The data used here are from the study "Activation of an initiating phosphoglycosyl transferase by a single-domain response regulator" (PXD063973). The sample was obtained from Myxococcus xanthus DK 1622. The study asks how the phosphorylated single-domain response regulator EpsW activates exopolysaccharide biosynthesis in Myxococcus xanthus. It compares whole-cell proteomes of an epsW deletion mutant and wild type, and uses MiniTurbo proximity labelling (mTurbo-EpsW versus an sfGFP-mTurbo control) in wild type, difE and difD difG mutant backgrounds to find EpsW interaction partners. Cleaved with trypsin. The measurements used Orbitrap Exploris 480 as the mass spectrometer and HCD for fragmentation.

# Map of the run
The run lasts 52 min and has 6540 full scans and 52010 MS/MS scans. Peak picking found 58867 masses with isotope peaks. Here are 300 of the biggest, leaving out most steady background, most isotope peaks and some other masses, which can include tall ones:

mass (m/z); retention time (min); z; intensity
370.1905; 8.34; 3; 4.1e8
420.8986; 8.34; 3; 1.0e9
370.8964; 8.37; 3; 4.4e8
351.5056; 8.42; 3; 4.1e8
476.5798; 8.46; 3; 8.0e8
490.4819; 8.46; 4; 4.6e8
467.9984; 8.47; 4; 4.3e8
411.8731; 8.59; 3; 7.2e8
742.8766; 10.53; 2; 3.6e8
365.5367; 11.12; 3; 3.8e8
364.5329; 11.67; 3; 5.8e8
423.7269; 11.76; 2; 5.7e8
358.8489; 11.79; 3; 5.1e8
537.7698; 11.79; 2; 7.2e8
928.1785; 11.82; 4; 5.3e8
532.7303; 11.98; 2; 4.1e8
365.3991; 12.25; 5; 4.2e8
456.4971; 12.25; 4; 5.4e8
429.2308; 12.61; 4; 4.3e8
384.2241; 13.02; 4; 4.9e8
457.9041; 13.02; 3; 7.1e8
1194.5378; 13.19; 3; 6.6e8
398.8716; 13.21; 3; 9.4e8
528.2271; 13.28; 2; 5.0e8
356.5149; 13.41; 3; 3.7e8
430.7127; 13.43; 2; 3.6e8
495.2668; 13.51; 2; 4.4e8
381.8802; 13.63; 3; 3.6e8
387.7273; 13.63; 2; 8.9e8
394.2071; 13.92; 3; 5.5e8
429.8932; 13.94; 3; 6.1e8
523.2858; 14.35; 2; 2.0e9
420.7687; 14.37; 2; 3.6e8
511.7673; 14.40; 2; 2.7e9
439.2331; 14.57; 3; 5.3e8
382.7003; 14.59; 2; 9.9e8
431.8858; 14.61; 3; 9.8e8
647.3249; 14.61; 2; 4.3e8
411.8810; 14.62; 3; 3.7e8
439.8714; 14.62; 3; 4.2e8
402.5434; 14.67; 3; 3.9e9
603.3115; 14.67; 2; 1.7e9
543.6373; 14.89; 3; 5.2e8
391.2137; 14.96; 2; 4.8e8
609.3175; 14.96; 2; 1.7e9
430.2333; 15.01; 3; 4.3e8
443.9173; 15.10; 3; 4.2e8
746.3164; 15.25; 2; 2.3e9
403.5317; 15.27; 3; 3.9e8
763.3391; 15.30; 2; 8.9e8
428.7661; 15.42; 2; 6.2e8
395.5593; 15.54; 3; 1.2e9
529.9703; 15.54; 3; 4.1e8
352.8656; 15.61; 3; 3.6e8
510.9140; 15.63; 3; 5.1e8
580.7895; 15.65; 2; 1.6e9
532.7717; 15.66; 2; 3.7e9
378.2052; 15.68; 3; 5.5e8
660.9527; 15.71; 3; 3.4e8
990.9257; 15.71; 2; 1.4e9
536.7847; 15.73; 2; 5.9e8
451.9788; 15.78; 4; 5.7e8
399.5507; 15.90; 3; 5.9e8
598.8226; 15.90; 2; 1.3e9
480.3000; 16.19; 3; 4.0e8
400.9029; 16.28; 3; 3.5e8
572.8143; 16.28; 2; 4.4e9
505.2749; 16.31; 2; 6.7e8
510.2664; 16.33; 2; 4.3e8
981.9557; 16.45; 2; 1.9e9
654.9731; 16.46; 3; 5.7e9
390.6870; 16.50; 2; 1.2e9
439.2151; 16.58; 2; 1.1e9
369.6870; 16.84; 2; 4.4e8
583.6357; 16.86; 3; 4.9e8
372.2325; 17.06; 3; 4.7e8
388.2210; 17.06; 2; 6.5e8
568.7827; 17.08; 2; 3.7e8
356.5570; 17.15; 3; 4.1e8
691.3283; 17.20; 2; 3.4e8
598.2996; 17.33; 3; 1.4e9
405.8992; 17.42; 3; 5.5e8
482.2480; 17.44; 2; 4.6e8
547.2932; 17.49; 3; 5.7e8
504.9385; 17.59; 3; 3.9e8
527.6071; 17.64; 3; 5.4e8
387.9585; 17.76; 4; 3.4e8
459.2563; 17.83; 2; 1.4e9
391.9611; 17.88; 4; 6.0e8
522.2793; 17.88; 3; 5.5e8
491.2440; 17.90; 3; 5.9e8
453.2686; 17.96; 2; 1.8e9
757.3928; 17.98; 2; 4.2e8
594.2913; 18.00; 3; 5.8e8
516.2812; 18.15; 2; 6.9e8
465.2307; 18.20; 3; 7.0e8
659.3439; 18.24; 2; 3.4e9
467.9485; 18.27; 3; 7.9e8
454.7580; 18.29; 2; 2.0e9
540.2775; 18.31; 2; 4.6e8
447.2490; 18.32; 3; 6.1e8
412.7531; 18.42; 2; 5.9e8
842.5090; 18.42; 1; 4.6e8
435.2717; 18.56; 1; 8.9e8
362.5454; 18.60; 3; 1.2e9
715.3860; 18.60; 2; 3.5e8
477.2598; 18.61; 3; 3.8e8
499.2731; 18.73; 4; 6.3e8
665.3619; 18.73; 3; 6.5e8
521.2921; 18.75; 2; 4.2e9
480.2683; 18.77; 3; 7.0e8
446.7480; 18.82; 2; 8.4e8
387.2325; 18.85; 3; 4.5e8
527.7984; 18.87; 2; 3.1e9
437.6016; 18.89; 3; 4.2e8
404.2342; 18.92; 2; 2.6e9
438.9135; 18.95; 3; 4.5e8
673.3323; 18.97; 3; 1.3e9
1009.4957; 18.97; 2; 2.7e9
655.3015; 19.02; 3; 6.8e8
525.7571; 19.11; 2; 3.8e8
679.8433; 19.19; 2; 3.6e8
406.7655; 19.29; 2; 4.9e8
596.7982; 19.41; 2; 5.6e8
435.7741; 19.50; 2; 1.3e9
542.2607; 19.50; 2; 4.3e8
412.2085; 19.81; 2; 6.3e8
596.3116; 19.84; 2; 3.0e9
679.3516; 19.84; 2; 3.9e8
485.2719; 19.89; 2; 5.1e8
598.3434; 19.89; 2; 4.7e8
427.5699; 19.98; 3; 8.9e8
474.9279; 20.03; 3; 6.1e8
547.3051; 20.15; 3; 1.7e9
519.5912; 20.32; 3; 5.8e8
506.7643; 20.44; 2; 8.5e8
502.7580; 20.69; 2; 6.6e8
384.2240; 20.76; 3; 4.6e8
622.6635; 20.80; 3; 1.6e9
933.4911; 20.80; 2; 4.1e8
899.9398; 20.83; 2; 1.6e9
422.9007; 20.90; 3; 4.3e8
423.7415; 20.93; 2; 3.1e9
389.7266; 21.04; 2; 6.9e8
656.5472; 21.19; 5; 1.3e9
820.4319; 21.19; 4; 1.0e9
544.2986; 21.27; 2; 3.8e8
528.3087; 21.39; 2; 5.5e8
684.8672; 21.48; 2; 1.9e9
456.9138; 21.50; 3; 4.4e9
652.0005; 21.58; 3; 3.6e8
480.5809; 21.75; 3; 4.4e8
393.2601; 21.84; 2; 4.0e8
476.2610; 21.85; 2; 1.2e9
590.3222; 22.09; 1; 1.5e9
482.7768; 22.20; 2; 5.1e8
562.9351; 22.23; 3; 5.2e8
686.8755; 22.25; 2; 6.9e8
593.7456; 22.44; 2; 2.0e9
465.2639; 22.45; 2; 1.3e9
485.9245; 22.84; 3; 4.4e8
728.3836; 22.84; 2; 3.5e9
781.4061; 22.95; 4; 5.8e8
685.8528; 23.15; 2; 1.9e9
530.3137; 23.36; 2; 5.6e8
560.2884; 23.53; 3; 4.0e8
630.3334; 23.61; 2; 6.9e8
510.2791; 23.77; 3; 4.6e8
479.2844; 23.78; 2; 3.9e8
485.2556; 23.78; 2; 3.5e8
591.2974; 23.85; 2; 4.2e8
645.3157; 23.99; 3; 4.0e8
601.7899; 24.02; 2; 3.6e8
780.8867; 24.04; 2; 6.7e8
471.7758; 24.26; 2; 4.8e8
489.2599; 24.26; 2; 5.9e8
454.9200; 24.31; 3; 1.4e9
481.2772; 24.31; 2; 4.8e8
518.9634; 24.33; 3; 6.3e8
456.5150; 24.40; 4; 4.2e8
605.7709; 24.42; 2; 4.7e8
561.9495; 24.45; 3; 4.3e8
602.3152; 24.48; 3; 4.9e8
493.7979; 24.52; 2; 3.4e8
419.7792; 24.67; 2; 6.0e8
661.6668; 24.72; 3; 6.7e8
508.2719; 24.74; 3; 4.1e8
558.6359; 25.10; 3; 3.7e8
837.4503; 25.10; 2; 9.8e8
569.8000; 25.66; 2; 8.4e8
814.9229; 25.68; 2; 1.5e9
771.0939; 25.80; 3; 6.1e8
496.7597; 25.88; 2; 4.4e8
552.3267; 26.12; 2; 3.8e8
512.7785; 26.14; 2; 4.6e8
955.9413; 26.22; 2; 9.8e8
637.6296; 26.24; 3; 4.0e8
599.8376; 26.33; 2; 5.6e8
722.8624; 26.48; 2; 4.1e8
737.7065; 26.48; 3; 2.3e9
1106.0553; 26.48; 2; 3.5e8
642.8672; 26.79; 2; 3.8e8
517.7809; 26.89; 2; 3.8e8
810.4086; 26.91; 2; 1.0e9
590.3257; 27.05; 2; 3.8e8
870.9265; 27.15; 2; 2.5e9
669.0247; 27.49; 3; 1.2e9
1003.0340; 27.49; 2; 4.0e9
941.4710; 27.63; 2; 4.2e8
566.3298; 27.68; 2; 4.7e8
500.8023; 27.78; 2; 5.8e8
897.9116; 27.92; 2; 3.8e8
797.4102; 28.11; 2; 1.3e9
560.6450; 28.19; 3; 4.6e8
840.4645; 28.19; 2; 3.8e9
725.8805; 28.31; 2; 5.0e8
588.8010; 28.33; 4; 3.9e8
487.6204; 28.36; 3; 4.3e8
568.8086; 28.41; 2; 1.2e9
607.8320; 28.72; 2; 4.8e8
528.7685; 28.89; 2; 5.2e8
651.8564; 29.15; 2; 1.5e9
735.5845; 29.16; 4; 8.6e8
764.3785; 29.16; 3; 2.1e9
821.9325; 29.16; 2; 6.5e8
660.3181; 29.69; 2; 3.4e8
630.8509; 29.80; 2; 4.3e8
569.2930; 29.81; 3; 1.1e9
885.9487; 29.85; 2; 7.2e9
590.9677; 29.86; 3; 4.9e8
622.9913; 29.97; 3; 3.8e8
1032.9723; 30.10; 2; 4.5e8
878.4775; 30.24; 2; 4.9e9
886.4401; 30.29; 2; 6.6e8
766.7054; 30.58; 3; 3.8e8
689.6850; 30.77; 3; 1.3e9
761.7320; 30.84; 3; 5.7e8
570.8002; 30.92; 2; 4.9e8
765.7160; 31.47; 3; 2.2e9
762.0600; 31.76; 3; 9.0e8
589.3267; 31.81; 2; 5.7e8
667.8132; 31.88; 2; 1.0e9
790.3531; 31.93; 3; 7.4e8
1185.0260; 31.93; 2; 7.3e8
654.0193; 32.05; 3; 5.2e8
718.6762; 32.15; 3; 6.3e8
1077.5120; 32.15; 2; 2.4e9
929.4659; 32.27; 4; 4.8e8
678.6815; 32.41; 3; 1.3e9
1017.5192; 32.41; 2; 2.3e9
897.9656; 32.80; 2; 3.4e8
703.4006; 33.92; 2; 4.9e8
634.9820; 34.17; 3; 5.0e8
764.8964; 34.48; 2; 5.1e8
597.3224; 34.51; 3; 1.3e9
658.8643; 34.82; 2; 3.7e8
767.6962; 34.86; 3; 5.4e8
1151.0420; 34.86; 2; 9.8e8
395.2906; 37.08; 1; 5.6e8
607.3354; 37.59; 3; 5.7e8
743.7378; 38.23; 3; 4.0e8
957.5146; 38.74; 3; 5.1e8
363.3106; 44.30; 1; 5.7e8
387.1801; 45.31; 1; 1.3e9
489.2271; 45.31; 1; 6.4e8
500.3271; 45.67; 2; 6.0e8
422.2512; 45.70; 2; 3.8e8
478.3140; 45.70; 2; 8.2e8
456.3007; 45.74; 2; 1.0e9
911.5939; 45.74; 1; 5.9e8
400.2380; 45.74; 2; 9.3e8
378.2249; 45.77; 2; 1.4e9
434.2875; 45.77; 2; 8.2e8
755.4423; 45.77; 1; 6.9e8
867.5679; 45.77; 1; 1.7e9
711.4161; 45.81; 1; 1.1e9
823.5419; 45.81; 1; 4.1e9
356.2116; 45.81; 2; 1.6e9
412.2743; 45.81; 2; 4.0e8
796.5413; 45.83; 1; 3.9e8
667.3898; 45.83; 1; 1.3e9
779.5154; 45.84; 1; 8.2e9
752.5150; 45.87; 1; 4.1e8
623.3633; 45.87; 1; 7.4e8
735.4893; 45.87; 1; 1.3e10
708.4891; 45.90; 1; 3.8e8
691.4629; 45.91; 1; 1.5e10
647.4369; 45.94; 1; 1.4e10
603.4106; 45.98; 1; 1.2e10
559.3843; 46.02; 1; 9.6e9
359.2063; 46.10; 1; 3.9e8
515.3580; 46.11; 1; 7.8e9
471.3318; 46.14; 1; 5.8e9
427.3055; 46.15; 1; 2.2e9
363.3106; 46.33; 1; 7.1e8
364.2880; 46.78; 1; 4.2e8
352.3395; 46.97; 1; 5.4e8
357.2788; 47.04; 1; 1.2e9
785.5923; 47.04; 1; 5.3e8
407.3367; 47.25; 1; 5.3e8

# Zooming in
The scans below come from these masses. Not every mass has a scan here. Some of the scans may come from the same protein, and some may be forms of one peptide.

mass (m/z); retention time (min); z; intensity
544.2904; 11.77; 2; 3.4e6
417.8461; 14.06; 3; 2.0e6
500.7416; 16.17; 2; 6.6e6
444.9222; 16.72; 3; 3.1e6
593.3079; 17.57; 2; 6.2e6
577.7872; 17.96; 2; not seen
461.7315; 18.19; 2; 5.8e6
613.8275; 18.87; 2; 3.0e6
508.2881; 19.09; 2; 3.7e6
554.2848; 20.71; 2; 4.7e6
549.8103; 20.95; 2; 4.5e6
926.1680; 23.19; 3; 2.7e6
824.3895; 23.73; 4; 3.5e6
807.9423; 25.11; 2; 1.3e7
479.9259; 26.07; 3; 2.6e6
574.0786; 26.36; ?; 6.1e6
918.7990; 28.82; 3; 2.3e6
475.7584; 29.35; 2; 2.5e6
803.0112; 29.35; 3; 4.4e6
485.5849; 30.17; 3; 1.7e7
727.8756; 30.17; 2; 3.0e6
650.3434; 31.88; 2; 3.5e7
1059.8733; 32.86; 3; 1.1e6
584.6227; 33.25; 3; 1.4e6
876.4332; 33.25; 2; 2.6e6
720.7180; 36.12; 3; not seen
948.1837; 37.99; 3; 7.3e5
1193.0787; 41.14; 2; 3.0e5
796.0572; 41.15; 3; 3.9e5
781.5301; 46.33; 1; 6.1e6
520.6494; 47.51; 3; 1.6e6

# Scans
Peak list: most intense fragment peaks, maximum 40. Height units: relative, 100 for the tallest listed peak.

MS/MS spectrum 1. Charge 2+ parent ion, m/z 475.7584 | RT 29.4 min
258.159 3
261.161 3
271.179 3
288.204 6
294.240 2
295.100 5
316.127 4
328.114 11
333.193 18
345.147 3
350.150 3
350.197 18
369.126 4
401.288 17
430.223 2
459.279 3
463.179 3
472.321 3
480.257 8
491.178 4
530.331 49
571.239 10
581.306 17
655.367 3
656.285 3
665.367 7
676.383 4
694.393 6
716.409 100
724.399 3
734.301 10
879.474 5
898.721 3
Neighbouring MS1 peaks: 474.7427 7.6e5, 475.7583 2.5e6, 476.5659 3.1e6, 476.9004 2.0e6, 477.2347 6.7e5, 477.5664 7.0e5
Marked peaks: y2 288.204 | y3 401.288 | y4 530.331 | y5 716.409 | y6 879.474 | y2-NH3 271.179 | y5-NH3²⁺ 350.197 | internal WE 316.127 | internal YW 350.150
Best hit: AYWELLR, secure, 99%
Likely co-fragmented peptide: DKPDDYLTFWK [z=3] - y2 333.193 | b5 571.239 | y4 581.306 | y5 694.393 | b6 734.301

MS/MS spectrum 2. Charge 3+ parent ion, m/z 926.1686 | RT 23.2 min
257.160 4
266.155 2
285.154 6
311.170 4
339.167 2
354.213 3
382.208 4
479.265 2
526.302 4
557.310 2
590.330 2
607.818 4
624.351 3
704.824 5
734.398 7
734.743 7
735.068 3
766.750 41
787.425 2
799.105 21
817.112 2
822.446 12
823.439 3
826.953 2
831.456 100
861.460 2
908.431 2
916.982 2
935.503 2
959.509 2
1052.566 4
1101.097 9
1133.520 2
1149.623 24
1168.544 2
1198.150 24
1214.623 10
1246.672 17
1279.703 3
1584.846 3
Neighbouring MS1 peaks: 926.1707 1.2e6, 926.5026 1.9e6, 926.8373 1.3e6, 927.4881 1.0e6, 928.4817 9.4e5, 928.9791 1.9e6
Marked peaks: y6 624.351 | y8 822.446 | y9 959.509 | y12 1214.623 | y12²⁺ 607.818 | y21²⁺ 1052.566 | y22²⁺ 1101.097 | y23²⁺ 1149.623 | y24²⁺ 1198.150 | y25²⁺ 1246.672 | b4 285.154 | b5 382.208 | b6 479.265 | b10-H2O 823.439 | a4 257.160 | a5 354.213 | internal AAAP 311.170 | internal PPPPPA 557.310
Best hit: AAAAPPPPPAPAVQVQVPASHPTPPPSAR, probable, 90%

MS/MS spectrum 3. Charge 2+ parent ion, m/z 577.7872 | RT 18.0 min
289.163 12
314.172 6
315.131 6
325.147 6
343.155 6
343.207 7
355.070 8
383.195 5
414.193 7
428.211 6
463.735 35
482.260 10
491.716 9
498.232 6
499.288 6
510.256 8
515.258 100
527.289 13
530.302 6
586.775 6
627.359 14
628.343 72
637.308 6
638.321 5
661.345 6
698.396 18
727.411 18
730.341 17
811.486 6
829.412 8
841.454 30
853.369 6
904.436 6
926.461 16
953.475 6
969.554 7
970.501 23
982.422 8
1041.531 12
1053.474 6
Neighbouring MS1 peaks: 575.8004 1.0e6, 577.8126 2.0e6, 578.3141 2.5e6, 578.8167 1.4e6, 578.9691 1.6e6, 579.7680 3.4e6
Marked peaks: y6 730.341 | y7 829.412 | y8 926.461 | y8²⁺ 463.735
Best hit: EVPVEGYYAK, probable, 90%
Likely co-fragmented peptide: LAENVLPENR [z=2] - y2 289.163 | b3 314.172 | b4 428.211 | y4 515.258 | y5 628.343 | y6 727.411 | y7 841.454 | y8 970.501 | y9 1041.531

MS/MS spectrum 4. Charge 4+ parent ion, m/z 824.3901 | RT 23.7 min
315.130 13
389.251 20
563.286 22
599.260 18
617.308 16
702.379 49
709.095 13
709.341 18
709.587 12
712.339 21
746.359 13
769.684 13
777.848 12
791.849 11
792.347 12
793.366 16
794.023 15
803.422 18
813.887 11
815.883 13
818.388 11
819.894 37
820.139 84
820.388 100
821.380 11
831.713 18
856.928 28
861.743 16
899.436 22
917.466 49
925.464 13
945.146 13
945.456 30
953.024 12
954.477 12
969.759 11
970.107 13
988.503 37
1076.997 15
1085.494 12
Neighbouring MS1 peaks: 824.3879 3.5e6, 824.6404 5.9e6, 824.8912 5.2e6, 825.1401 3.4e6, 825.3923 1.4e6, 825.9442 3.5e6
Marked peaks: y3 389.251 | y6 702.379 | y7 803.422 | y8 917.466 | y9 988.503 | y10²⁺ 563.286 | y17²⁺ 856.928 | y18²⁺ 925.464 | y18³⁺ 617.308 | y25³⁺ 861.743 | y26³⁺ 899.436 | b4 315.130 | b6 599.260 | b7 712.339 | b15²⁺ 791.849 | b22²⁺ 1085.494 | b23³⁺ 769.684 | b24³⁺ 793.366 | y19-NH3²⁺ 945.456 | b22-NH3²⁺ 1076.997 | parent-H2O⁴⁺ 819.894 | parent-NH3⁴⁺ 820.139 | b15²⁺ M+1 792.347 | parent-NH3⁴⁺ M+1 820.388
Best hit: GGEAFHLMQAMNTGHGGSLATTHANTPTDTLR, probable, 90%

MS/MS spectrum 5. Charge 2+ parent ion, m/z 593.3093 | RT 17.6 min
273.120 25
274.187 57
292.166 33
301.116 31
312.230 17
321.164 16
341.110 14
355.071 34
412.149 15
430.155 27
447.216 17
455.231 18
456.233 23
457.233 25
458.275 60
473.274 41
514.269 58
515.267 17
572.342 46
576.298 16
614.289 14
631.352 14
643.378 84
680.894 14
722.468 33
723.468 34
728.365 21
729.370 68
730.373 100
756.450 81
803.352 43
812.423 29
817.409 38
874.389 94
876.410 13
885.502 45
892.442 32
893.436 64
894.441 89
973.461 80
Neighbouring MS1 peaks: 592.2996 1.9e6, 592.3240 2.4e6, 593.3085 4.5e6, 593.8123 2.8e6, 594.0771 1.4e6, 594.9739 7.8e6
Marked peaks: y4 458.275 | y7 803.352 | y8 874.389 | y9 973.461 | b3 312.230
Best hit: VLVADDDPVSR, probable, 90%

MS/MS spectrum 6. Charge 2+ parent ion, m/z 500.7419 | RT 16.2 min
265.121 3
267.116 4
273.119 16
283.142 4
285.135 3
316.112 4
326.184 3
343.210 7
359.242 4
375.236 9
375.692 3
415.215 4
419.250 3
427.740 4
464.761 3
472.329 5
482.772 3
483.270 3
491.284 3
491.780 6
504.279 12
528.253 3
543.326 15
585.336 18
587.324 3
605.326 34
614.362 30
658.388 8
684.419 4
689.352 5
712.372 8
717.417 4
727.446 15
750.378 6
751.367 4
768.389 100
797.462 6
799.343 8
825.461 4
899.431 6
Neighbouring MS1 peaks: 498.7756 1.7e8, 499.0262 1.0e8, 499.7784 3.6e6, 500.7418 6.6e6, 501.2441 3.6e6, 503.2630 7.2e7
Marked peaks: y3 375.236 | y4 504.279 | y5 605.326 | y6 768.389 | y7 899.431 | y6-H2O 750.378 | y6-NH3 751.367 | y6-H2O²⁺ 375.692 | internal YT 265.121
Best hit: TMYTESLR, secure, 99%

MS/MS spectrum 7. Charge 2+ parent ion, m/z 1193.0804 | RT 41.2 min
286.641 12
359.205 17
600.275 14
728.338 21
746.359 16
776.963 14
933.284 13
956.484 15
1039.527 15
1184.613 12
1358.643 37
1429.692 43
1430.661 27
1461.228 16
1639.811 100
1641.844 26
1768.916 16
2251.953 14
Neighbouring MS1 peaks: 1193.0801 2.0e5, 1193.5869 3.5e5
Marked peaks: y3 359.205 | y9 1039.527 | y12 1358.643 | y13 1429.692 | y15 1639.811 | b7 746.359 | b9 956.484 | b6-H2O 600.275 | b7-H2O 728.338
Best hit: EGGFLNQPIAGFDSEFFGLSPR, uncertain, 60%

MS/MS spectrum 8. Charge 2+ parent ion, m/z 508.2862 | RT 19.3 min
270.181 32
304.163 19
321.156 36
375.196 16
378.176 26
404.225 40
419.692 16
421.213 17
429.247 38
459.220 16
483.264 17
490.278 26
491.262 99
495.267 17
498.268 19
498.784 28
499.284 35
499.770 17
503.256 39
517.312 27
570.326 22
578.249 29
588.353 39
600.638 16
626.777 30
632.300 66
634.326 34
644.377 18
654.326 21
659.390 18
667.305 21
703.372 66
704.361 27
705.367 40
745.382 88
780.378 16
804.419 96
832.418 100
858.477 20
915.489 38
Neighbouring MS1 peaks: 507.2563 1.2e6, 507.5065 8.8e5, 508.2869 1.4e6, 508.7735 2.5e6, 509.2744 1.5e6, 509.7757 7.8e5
Marked peaks: y2 304.163 | y3 375.196 | y4 503.256 | y5 632.300 | y6 745.382 | y7 858.477 | y8 915.489 | b3 270.181 | parent-H2O²⁺ 498.784 | parent-H2O²⁺ M+1 499.284
Best hit: VGLLEQAER picked at isotope +1, secure, 99%

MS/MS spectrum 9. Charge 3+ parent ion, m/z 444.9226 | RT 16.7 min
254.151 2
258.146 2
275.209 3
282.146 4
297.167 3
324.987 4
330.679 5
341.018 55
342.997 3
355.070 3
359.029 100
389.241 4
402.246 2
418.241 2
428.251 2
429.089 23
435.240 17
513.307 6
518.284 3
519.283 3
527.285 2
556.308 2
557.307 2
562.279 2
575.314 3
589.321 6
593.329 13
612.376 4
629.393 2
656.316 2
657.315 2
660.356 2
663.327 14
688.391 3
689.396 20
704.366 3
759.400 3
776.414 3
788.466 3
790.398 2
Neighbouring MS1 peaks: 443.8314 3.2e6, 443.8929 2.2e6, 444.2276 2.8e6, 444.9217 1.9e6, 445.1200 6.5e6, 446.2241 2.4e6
Marked peaks: y5 593.329 | y5²⁺ 297.167 | b5 513.307 | b6 612.376 | y5-H2O 575.314 | y6-NH3 704.366
Best hit: ALKAEVQPTTFK, probable, 90%

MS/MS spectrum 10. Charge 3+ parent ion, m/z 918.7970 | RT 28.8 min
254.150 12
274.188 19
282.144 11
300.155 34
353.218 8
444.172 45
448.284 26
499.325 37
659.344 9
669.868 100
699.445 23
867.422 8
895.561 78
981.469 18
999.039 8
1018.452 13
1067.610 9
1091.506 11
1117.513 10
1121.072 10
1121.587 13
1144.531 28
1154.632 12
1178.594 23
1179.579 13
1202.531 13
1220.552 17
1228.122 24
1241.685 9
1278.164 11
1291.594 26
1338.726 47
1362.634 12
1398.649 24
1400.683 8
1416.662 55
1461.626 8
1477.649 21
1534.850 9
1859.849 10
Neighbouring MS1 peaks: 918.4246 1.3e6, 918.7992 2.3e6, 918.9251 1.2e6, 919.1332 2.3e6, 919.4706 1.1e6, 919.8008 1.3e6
Marked peaks: y5 499.325 | y7 699.445 | y9 895.561 | y9²⁺ 448.284 | y11 1067.610 | y12 1154.632 | y13 1241.685 | y14 1338.726 | y14²⁺ 669.868 | y16 1534.850 | y20²⁺ 999.039 | y22²⁺ 1121.072 | y23²⁺ 1178.594 | y24²⁺ 1228.122 | b3 300.155 | b10 1091.506 | b11 1220.552 | b13 1416.662 | b18 1859.849 | b3-H2O 282.144 | b11-H2O 1202.531 | b13-H2O 1398.649 | internal PALA 353.218 | internal PSSGD 444.172
Best hit: EAVVDDEPHVEPVPSSGDPVSLPALAK, secure, 99%
Likely co-fragmented peptide: ASTVDAFYNDYSLDVR [z=2] - y2 274.188 | y7 867.422 | y8 981.469 | y9 1144.531 | y10 1291.594 | y11 1362.634

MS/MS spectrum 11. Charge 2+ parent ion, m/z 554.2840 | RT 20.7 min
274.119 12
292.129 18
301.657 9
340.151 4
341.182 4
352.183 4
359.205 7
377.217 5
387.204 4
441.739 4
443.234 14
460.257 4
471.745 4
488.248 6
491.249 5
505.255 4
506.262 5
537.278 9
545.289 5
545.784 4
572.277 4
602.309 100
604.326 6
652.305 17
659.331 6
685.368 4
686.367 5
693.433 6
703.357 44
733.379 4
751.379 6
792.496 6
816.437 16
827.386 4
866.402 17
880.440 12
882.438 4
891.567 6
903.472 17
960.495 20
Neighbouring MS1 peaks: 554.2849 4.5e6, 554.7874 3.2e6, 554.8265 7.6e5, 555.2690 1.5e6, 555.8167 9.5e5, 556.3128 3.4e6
Marked peaks: y4 505.255 | y5 602.309 | y5²⁺ 301.657 | y6 703.357 | y6²⁺ 352.183 | y7 816.437 | y8 903.472 | y9 960.495 | b3 292.129 | b5 506.262 | y8-H2O²⁺ 443.234 | y9-H2O²⁺ 471.745 | b3-H2O 274.119 | b4-H2O 387.204 | b5-H2O 488.248
Best hit: FGSLTPQMAR, secure, 99%

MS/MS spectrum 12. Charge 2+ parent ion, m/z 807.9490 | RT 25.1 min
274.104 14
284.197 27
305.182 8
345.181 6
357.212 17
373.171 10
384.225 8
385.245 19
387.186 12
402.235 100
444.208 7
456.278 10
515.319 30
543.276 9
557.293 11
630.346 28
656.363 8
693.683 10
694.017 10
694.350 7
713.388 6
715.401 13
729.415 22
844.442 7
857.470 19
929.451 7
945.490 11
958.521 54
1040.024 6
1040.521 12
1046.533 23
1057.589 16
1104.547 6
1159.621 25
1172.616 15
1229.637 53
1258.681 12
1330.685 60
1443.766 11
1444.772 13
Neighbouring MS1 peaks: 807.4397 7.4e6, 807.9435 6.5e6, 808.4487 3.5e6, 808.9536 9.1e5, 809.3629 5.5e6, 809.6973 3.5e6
Marked peaks: y7 715.401 | y8 844.442 | y9 945.490 | y10 1046.533 | y11 1159.621 | y12 1258.681 | b4 357.212 | b5 456.278 | y14-NH3²⁺ 713.388
Best hit: TAALVLTTEPATAEVK, probable, 90%
Likely co-fragmented peptide: AVITGDVTQVDLPTGK [z=2] - b3 284.197 | y3 305.182 | b4 385.245 | y4 402.235 | y5 515.319 | b6 557.293 | y6 630.346 | b7 656.363 | y7 729.415 | y8 857.470 | y9 958.521 | y10 1057.589 | y11 1172.616 | y12 1229.637 | y13 1330.685 | y14 1443.766

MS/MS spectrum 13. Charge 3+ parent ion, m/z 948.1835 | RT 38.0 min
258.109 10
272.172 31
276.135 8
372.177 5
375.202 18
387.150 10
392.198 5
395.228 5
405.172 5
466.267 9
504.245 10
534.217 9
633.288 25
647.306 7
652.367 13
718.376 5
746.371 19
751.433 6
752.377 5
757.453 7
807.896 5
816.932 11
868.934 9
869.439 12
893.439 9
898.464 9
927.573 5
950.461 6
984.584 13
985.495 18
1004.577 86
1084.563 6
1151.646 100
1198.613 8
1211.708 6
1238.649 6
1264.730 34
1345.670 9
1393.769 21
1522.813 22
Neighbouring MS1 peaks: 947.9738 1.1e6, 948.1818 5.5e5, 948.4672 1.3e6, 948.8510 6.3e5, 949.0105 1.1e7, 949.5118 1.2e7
Marked peaks: y3 375.202 | y7 757.453 | y9 927.573 | y10 984.584 | y13 1211.708 | b17-NH3²⁺ 807.896
Best hit: GASGEAALKPDASYLVTGGLGGLGLIVAER, uncertain, 60%
Likely co-fragmented peptide: SAPFFFNVSPDVLSDPR [z=2] - y2 272.172 | y8 898.464 | y9 985.495 | y10 1084.563 | y11 1198.613 | y12 1345.670

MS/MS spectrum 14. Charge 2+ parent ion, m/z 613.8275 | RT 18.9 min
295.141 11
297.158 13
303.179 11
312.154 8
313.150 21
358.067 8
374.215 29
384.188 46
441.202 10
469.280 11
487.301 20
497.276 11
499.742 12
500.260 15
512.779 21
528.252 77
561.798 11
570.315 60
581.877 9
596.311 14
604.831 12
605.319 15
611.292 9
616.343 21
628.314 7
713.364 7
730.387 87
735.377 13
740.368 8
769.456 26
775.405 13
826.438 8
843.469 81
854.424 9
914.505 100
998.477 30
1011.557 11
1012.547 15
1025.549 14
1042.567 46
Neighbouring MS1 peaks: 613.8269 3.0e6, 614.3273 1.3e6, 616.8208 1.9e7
Marked peaks: y2 303.179 | y3 374.215 | y4 487.301 | y5 616.343 | y6 730.387 | y7 843.469 | y8 914.505 | y9 1042.567 | y10²⁺ 570.315 | b3 313.150 | b4 384.188 | b5 497.276 | b7 740.368 | y6-NH3 713.364 | y7-NH3 826.438 | y9-NH3 1025.549 | y9-H2O²⁺ 512.779 | y10-NH3²⁺ 561.798 | b3-H2O 295.141 | a5 469.280 | parent-H2O²⁺ 604.831 | parent-NH3²⁺ 605.319 | internal PQA 297.158
Best hit: SPQALNELAQR, secure, 99%

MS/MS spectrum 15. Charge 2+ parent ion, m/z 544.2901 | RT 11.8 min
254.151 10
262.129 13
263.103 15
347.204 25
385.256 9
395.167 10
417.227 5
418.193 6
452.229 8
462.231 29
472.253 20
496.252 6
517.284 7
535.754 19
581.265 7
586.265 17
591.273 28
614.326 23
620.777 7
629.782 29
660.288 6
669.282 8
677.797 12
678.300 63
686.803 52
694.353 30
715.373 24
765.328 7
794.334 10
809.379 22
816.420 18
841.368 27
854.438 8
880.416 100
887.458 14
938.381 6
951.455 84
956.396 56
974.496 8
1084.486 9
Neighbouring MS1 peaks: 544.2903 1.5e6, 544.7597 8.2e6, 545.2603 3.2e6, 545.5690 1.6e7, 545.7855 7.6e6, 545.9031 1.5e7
Marked peaks: y4 472.253 | y6 614.326 | y7 715.373 | y8 816.420 | y9 887.458 | y10 974.496 | b3-H2O 254.151
Best hit: LSATTAAPAER, probable, 90%
Likely co-fragmented peptide: HAADLENYR [z=2] - b4 395.167 | y3 452.229 | y4 581.265 | y5 694.353 | y6 809.379 | y7 880.416 | y8 951.455

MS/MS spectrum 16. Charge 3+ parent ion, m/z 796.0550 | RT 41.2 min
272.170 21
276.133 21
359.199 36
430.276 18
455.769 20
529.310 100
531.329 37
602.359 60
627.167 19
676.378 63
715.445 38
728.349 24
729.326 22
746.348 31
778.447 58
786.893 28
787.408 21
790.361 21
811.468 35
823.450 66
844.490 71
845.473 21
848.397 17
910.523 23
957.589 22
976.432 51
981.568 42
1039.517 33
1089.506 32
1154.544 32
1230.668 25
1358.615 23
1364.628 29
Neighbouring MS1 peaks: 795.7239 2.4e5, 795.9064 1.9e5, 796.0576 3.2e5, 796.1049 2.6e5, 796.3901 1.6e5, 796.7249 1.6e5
Marked peaks: y2 272.170 | y3 359.199 | y5 529.310 | y6 676.378 | y7 823.450 | y9 1039.517 | y10 1154.544 | y12 1358.615 | b7 746.348 | b7-H2O 728.349 | b7-NH3 729.326 | internal AGF 276.133
Best hit: EGGFLNQPIAGFDSEFFGLSPR picked at isotope +1, probable, 90%

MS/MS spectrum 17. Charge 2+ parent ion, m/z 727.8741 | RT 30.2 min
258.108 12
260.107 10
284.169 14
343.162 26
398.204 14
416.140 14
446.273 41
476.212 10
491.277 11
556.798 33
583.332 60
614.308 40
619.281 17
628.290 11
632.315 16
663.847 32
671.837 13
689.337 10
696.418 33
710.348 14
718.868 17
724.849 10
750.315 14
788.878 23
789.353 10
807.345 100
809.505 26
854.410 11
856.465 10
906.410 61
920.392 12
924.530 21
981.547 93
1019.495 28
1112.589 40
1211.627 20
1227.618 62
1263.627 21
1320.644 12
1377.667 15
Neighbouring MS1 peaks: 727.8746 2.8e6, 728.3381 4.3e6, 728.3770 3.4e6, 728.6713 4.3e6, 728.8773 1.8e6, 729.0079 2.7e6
Marked peaks: y4 446.273 | y5 583.332 | y6 696.418 | y7 809.505 | y8 924.530 | y9 981.547 | y9²⁺ 491.277 | y10 1112.589 | y10²⁺ 556.798 | y11 1227.618 | y11²⁺ 614.308 | y12²⁺ 663.847 | b4 343.162 | b9-H2O 854.410 | parent-H2O²⁺ 718.868
Best hit: GAVDMGDLLHSALR, secure, 99%
Likely co-fragmented peptide: AFEQMGAAGGPFLVGMGDYHK [z=3] - b4 476.212 | y5 619.281 | y7 807.345 | y8 906.410 | b10 920.392 | y9 1019.495 | y11 1263.627 | y12 1320.644 | y13 1377.667

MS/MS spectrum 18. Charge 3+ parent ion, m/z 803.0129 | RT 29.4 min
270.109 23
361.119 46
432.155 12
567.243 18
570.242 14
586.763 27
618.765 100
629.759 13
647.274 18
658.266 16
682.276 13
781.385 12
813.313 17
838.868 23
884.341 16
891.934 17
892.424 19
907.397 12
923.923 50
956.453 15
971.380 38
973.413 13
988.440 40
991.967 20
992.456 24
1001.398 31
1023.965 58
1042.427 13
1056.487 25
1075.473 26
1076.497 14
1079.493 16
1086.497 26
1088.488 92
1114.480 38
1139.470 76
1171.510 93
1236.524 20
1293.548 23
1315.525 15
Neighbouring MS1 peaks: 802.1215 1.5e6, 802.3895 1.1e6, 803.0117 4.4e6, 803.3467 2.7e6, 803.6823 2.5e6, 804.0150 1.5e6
Marked peaks: -
Best hit: none found

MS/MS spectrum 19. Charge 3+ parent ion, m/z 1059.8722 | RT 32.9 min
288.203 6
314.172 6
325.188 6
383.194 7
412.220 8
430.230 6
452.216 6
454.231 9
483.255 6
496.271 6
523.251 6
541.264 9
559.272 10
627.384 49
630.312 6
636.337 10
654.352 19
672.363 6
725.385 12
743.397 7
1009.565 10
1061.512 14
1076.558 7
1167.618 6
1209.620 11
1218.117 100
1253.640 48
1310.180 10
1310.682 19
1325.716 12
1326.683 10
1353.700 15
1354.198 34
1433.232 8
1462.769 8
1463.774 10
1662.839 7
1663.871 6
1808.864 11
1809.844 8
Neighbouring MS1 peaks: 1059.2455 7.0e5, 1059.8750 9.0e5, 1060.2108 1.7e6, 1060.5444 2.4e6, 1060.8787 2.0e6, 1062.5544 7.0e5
Marked peaks: y2 288.203 | y5 627.384 | y9 1009.565 | y13 1325.716 | y14 1462.769 | y16 1662.839 | y20²⁺ 1076.558 | y23²⁺ 1218.117 | y24²⁺ 1253.640 | y25²⁺ 1310.180 | y26²⁺ 1353.700 | b3 314.172 | b6 559.272 | b7 672.363 | b8 743.397 | b4-H2O 383.194 | b5-H2O 454.231 | b6-H2O 541.264 | b7-H2O 654.352 | b8-H2O 725.385 | b25-H2O²⁺ 1209.620 | y25²⁺ M+1 1310.682 | y26²⁺ M+1 1354.198 | y14 M+1 1463.774
Best hit: ALESASLAPADVNYIEAHGTGTPLGDPIELR, probable, 90%

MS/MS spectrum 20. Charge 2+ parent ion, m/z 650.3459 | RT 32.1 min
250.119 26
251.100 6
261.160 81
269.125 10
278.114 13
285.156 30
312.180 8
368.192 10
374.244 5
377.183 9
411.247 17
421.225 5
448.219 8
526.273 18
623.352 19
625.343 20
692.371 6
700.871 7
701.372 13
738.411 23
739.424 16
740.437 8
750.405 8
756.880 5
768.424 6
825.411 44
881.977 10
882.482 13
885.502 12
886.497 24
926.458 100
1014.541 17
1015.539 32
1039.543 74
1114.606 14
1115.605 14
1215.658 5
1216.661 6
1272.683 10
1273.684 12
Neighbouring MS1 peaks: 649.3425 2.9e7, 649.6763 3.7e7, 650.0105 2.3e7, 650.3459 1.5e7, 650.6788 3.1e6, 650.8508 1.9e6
Marked peaks: y5 623.352 | y5²⁺ 312.180 | y7 825.411 | y8 926.458 | y9 1039.543 | b2 261.160 | b3 374.244
Best hit: FLITSDTIFSR, probable, 90%

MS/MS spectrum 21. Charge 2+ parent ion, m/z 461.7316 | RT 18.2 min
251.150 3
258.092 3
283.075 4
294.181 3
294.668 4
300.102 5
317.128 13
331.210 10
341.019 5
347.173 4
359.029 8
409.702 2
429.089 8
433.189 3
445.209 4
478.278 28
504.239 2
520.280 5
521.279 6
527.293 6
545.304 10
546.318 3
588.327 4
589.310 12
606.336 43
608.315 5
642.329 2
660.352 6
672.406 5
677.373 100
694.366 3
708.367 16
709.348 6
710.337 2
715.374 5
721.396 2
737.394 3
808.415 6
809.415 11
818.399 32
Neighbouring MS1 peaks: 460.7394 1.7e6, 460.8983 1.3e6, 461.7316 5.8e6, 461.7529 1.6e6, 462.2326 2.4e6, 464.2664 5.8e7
Marked peaks: y3 331.210 | y4 478.278 | y5 606.336 | y6 677.373 | y7 808.415 | b3 317.128 | y5-NH3 589.310 | y6-NH3 660.352 | b3-NH3 300.102 | internal AQF 347.173
Best hit: NMAQFVGR, secure, 99%

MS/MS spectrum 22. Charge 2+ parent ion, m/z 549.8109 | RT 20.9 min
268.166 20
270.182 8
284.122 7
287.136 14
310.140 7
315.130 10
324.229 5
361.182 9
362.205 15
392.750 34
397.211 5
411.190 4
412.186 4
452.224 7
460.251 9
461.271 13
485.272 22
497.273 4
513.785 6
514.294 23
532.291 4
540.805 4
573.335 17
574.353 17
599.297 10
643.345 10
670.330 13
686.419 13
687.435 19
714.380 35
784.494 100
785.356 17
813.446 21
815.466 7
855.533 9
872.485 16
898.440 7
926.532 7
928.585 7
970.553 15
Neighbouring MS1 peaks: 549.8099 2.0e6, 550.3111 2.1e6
Marked peaks: y4 362.205 | y5 461.271 | y6 574.353 | y7 687.435 | y8 784.494 | y8²⁺ 392.750 | y9 855.533 | y10 970.553 | b4 315.130 | b5 412.186 | a4 287.136 | parent-H2O²⁺ 540.805 | internal LVG 270.182 | internal DAP 284.122 | internal PLL 324.229 | internal DAPL 397.211
Best hit: GADAPLLVGSAK, secure, 99%

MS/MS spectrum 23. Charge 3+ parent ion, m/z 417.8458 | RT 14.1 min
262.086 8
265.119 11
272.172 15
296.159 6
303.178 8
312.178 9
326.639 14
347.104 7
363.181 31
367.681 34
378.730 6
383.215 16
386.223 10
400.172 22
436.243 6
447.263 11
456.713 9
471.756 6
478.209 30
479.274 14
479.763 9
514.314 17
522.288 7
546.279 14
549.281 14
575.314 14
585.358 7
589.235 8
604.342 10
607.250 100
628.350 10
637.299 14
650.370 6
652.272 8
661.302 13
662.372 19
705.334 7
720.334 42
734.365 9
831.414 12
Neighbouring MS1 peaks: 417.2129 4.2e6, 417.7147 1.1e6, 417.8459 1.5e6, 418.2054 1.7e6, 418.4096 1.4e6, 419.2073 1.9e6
Marked peaks: y2 312.178 | y3 383.215 | y4 546.279 | y5 661.302 | y7 831.414
Best hit: MC[Carbamidomethyl]EGLDYAHR, probable, 90%

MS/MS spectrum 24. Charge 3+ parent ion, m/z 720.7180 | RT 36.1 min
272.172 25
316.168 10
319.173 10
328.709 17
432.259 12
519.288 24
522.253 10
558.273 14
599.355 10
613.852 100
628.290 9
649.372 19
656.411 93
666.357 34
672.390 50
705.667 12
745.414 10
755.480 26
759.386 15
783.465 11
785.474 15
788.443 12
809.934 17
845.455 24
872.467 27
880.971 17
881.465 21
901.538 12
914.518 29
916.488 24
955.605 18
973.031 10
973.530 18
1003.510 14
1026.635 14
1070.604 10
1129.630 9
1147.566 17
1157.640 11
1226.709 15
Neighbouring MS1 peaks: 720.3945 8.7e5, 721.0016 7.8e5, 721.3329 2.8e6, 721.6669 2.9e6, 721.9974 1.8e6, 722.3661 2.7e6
Marked peaks: y6 672.390 | y7 785.474 | y8 914.518 | y10 1070.604 | y11 1157.640 | y16²⁺ 881.465 | b5 599.355 | b6 759.386 | b7 872.467 | b8 1003.510 | b10 1147.566
Best hit: RIESLC[Carbamidomethyl]LMSGVELPMVAVR, secure, 99%
Likely co-fragmented peptide: NTVFNAQAQSAASLVPSLLAR [z=3] - y6 656.411 | y7 755.480 | y9 955.605 | y10 1026.635

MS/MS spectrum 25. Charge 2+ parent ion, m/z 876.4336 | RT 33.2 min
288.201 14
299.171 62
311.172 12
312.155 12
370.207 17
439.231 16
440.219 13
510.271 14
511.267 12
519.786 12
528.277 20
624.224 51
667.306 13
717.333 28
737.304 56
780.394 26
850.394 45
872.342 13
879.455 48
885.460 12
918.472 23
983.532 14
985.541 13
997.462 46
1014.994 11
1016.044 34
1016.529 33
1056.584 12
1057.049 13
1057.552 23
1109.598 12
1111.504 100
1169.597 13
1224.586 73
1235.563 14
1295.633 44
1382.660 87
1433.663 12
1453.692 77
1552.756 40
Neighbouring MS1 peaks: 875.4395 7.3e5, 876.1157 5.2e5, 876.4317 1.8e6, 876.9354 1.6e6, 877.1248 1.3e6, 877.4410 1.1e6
Marked peaks: y4 624.224 | y5 737.304 | y6 850.394 | y7 997.462 | y8 1111.504 | y9 1224.586 | y10 1295.633 | y11 1382.660 | y12 1453.692 | y13 1552.756 | b3 299.171 | b4 370.207 | b6 528.277 | b5-H2O 439.231 | b5-NH3 440.219 | b6-H2O 510.271 | b9-NH3 885.460
Best hit: AQVASAINFIIC[Carbamidomethyl]C[Carbamidomethyl]ER, secure, 99%

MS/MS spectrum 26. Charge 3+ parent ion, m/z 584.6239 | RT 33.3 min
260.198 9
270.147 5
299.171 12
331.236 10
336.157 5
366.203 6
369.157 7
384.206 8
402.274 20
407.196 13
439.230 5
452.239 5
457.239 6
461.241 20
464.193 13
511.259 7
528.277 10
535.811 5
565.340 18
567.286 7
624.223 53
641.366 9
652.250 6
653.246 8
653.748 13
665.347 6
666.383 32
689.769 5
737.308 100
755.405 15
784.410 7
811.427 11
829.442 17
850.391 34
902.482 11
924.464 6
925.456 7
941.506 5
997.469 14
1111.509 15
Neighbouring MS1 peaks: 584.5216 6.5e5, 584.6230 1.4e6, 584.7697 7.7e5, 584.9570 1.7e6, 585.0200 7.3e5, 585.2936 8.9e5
Same neutral mass as scan 25, at another charge and at about the same time. Shared peaks include that scan's b3, b6, y4, y5, y6, y7 and y8.
Marked peaks: y3 464.193 | y4 624.223 | y5 737.308 | y5²⁺ 369.157 | y6 850.391 | y7 997.469 | y8 1111.509 | b3 299.171 | b5 457.239 | b6 528.277 | b7 641.366 | b8 755.405 | b9 902.482 | b5-H2O 439.230
Best hit: AQVASAINFIIC[Carbamidomethyl]C[Carbamidomethyl]ER, secure, 99%

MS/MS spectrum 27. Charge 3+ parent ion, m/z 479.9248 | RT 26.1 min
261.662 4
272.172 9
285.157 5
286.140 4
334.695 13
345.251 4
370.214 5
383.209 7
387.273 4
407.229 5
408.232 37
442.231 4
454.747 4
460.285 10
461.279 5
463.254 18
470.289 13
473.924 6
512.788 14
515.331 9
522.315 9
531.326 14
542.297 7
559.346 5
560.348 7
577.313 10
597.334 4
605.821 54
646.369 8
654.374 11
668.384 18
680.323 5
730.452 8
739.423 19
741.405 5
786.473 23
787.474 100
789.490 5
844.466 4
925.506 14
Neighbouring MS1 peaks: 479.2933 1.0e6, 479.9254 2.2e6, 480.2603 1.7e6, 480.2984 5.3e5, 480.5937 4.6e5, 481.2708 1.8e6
Marked peaks: y4 460.285 | y5 531.326 | y6 668.384 | y6²⁺ 334.695 | y7 739.423 | y7²⁺ 370.214 | y8 925.506 | y8²⁺ 463.254 | y9²⁺ 512.788 | y10²⁺ 577.313 | y11²⁺ 605.821 | b4 285.157 | y8-NH3²⁺ 454.747 | parent-H2O³⁺ 473.924 | internal GEV 286.140
Best hit: GGLGEVWAHATLAR, secure, 99%

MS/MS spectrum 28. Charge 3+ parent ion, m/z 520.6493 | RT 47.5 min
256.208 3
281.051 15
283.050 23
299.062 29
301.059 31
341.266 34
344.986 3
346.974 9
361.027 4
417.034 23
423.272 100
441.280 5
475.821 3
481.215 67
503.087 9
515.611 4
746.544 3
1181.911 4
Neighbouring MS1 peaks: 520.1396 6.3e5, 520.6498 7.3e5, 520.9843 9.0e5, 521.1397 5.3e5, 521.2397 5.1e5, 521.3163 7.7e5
Marked peaks: -
Best hit: none found

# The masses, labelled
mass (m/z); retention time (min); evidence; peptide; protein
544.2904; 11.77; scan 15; LSATTAAPAER; Polyketide synthase (Q1D4F6)
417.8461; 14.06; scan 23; MC[Carbamidomethyl]EGLDYAHR; Serine/threonine protein kinase (Q1D0I9)
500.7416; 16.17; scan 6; TMYTESLR; Type II/IV secretion system ATPase, TadA family (Q1DE98)
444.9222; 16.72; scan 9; ALKAEVQPTTFK; SNF2/helicase domain protein (Q1D1H2)
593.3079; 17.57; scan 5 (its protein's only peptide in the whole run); VLVADDDPVSR; histidine kinase (Q1CWZ2) (rests on one peptide)
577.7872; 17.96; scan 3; EVPVEGYYAK; Polyketide synthase (Q1D4F6)
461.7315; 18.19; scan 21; NMAQFVGR; Type II/IV secretion system ATPase, TadA family (Q1DE98)
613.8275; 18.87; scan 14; SPQALNELAQR; Polyketide synthase (Q1D4F6)
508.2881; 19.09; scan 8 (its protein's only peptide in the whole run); VGLLEQAER picked at isotope +1; histidine kinase (Q1CWZ2) (rests on one peptide)
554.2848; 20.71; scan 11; FGSLTPQMAR; Type II/IV secretion system ATPase, TadA family (Q1DE98)
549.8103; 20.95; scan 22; GADAPLLVGSAK; Polyketide synthase (Q1D4F6)
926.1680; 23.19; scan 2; AAAAPPPPPAPAVQVQVPASHPTPPPSAR; Type II/IV secretion system ATPase, TadA family (Q1DE98)
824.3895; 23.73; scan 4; GGEAFHLMQAMNTGHGGSLATTHANTPTDTLR; Type II/IV secretion system ATPase, TadA family (Q1DE98)
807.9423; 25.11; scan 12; TAALVLTTEPATAEVK; Serine/threonine protein kinase (Q1D0I9)
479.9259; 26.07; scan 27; GGLGEVWAHATLAR; Polyketide synthase (Q1D4F6)
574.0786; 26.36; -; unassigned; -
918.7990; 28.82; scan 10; EAVVDDEPHVEPVPSSGDPVSLPALAK; SNF2/helicase domain protein (Q1D1H2)
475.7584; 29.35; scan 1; AYWELLR; Polyketide synthase (Q1D4F6)
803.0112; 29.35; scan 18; unassigned; -
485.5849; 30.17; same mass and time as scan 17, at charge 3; GAVDMGDLLHSALR; Type II/IV secretion system ATPase, TadA family (Q1DE98)
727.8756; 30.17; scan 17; GAVDMGDLLHSALR; Type II/IV secretion system ATPase, TadA family (Q1DE98)
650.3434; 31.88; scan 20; FLITSDTIFSR; Serine/threonine protein kinase (Q1D0I9)
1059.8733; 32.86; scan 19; ALESASLAPADVNYIEAHGTGTPLGDPIELR; Polyketide synthase (Q1D4F6)
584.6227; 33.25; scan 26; AQVASAINFIIC[Carbamidomethyl]C[Carbamidomethyl]ER; Type II/IV secretion system ATPase, TadA family (Q1DE98)
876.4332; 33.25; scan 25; AQVASAINFIIC[Carbamidomethyl]C[Carbamidomethyl]ER; Type II/IV secretion system ATPase, TadA family (Q1DE98)
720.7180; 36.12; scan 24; RIESLC[Carbamidomethyl]LMSGVELPMVAVR; Type II/IV secretion system ATPase, TadA family (Q1DE98)
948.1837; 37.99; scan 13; GASGEAALKPDASYLVTGGLGGLGLIVAER (uncertain); Polyketide synthase (Q1D4F6), if the peptide is right
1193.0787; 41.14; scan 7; EGGFLNQPIAGFDSEFFGLSPR (uncertain); Polyketide synthase (Q1D4F6), if the peptide is right
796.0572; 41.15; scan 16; EGGFLNQPIAGFDSEFFGLSPR picked at isotope +1; Polyketide synthase (Q1D4F6)
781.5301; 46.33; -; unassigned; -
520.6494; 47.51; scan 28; unassigned; -

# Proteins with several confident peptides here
- Scans 1, 3, 14, 15, 16, 19, 22 and 27: 8 peptides of Polyketide synthase (MXAN_4292, Q1D4F6). These scans cover residues 50-56, 90-111, 321-351, 362-373, 481-491, 1055-1065, 1078-1087 and 1168-1181 of its 1843 residues. Scans 7 and 13 may belong here too.
- Scans 2, 4, 6, 11, 17, 21, 24, 25 and 26: 8 peptides of Type II/IV secretion system ATPase, TadA family (MXAN_0759, Q1DE98). These scans cover residues 52-59, 111-118, 169-178, 247-260, 273-338 and 473-501 of its 648 residues.
- Scans 5 and 8: 2 peptides of histidine kinase (MXAN_6966, Q1CWZ2). These scans cover residues 134-144 and 281-289 of its 656 residues.
- Scans 9 and 10: 2 peptides of SNF2/helicase domain protein (MXAN_5351, Q1D1H2). These scans cover residues 21-32 and 128-154 of its 1083 residues.
- Scans 12, 20 and 23: 3 peptides of Serine/threonine protein kinase (MXAN_5696, Q1D0I9). These scans cover residues 130-139, 290-300 and 688-703 of its 840 residues.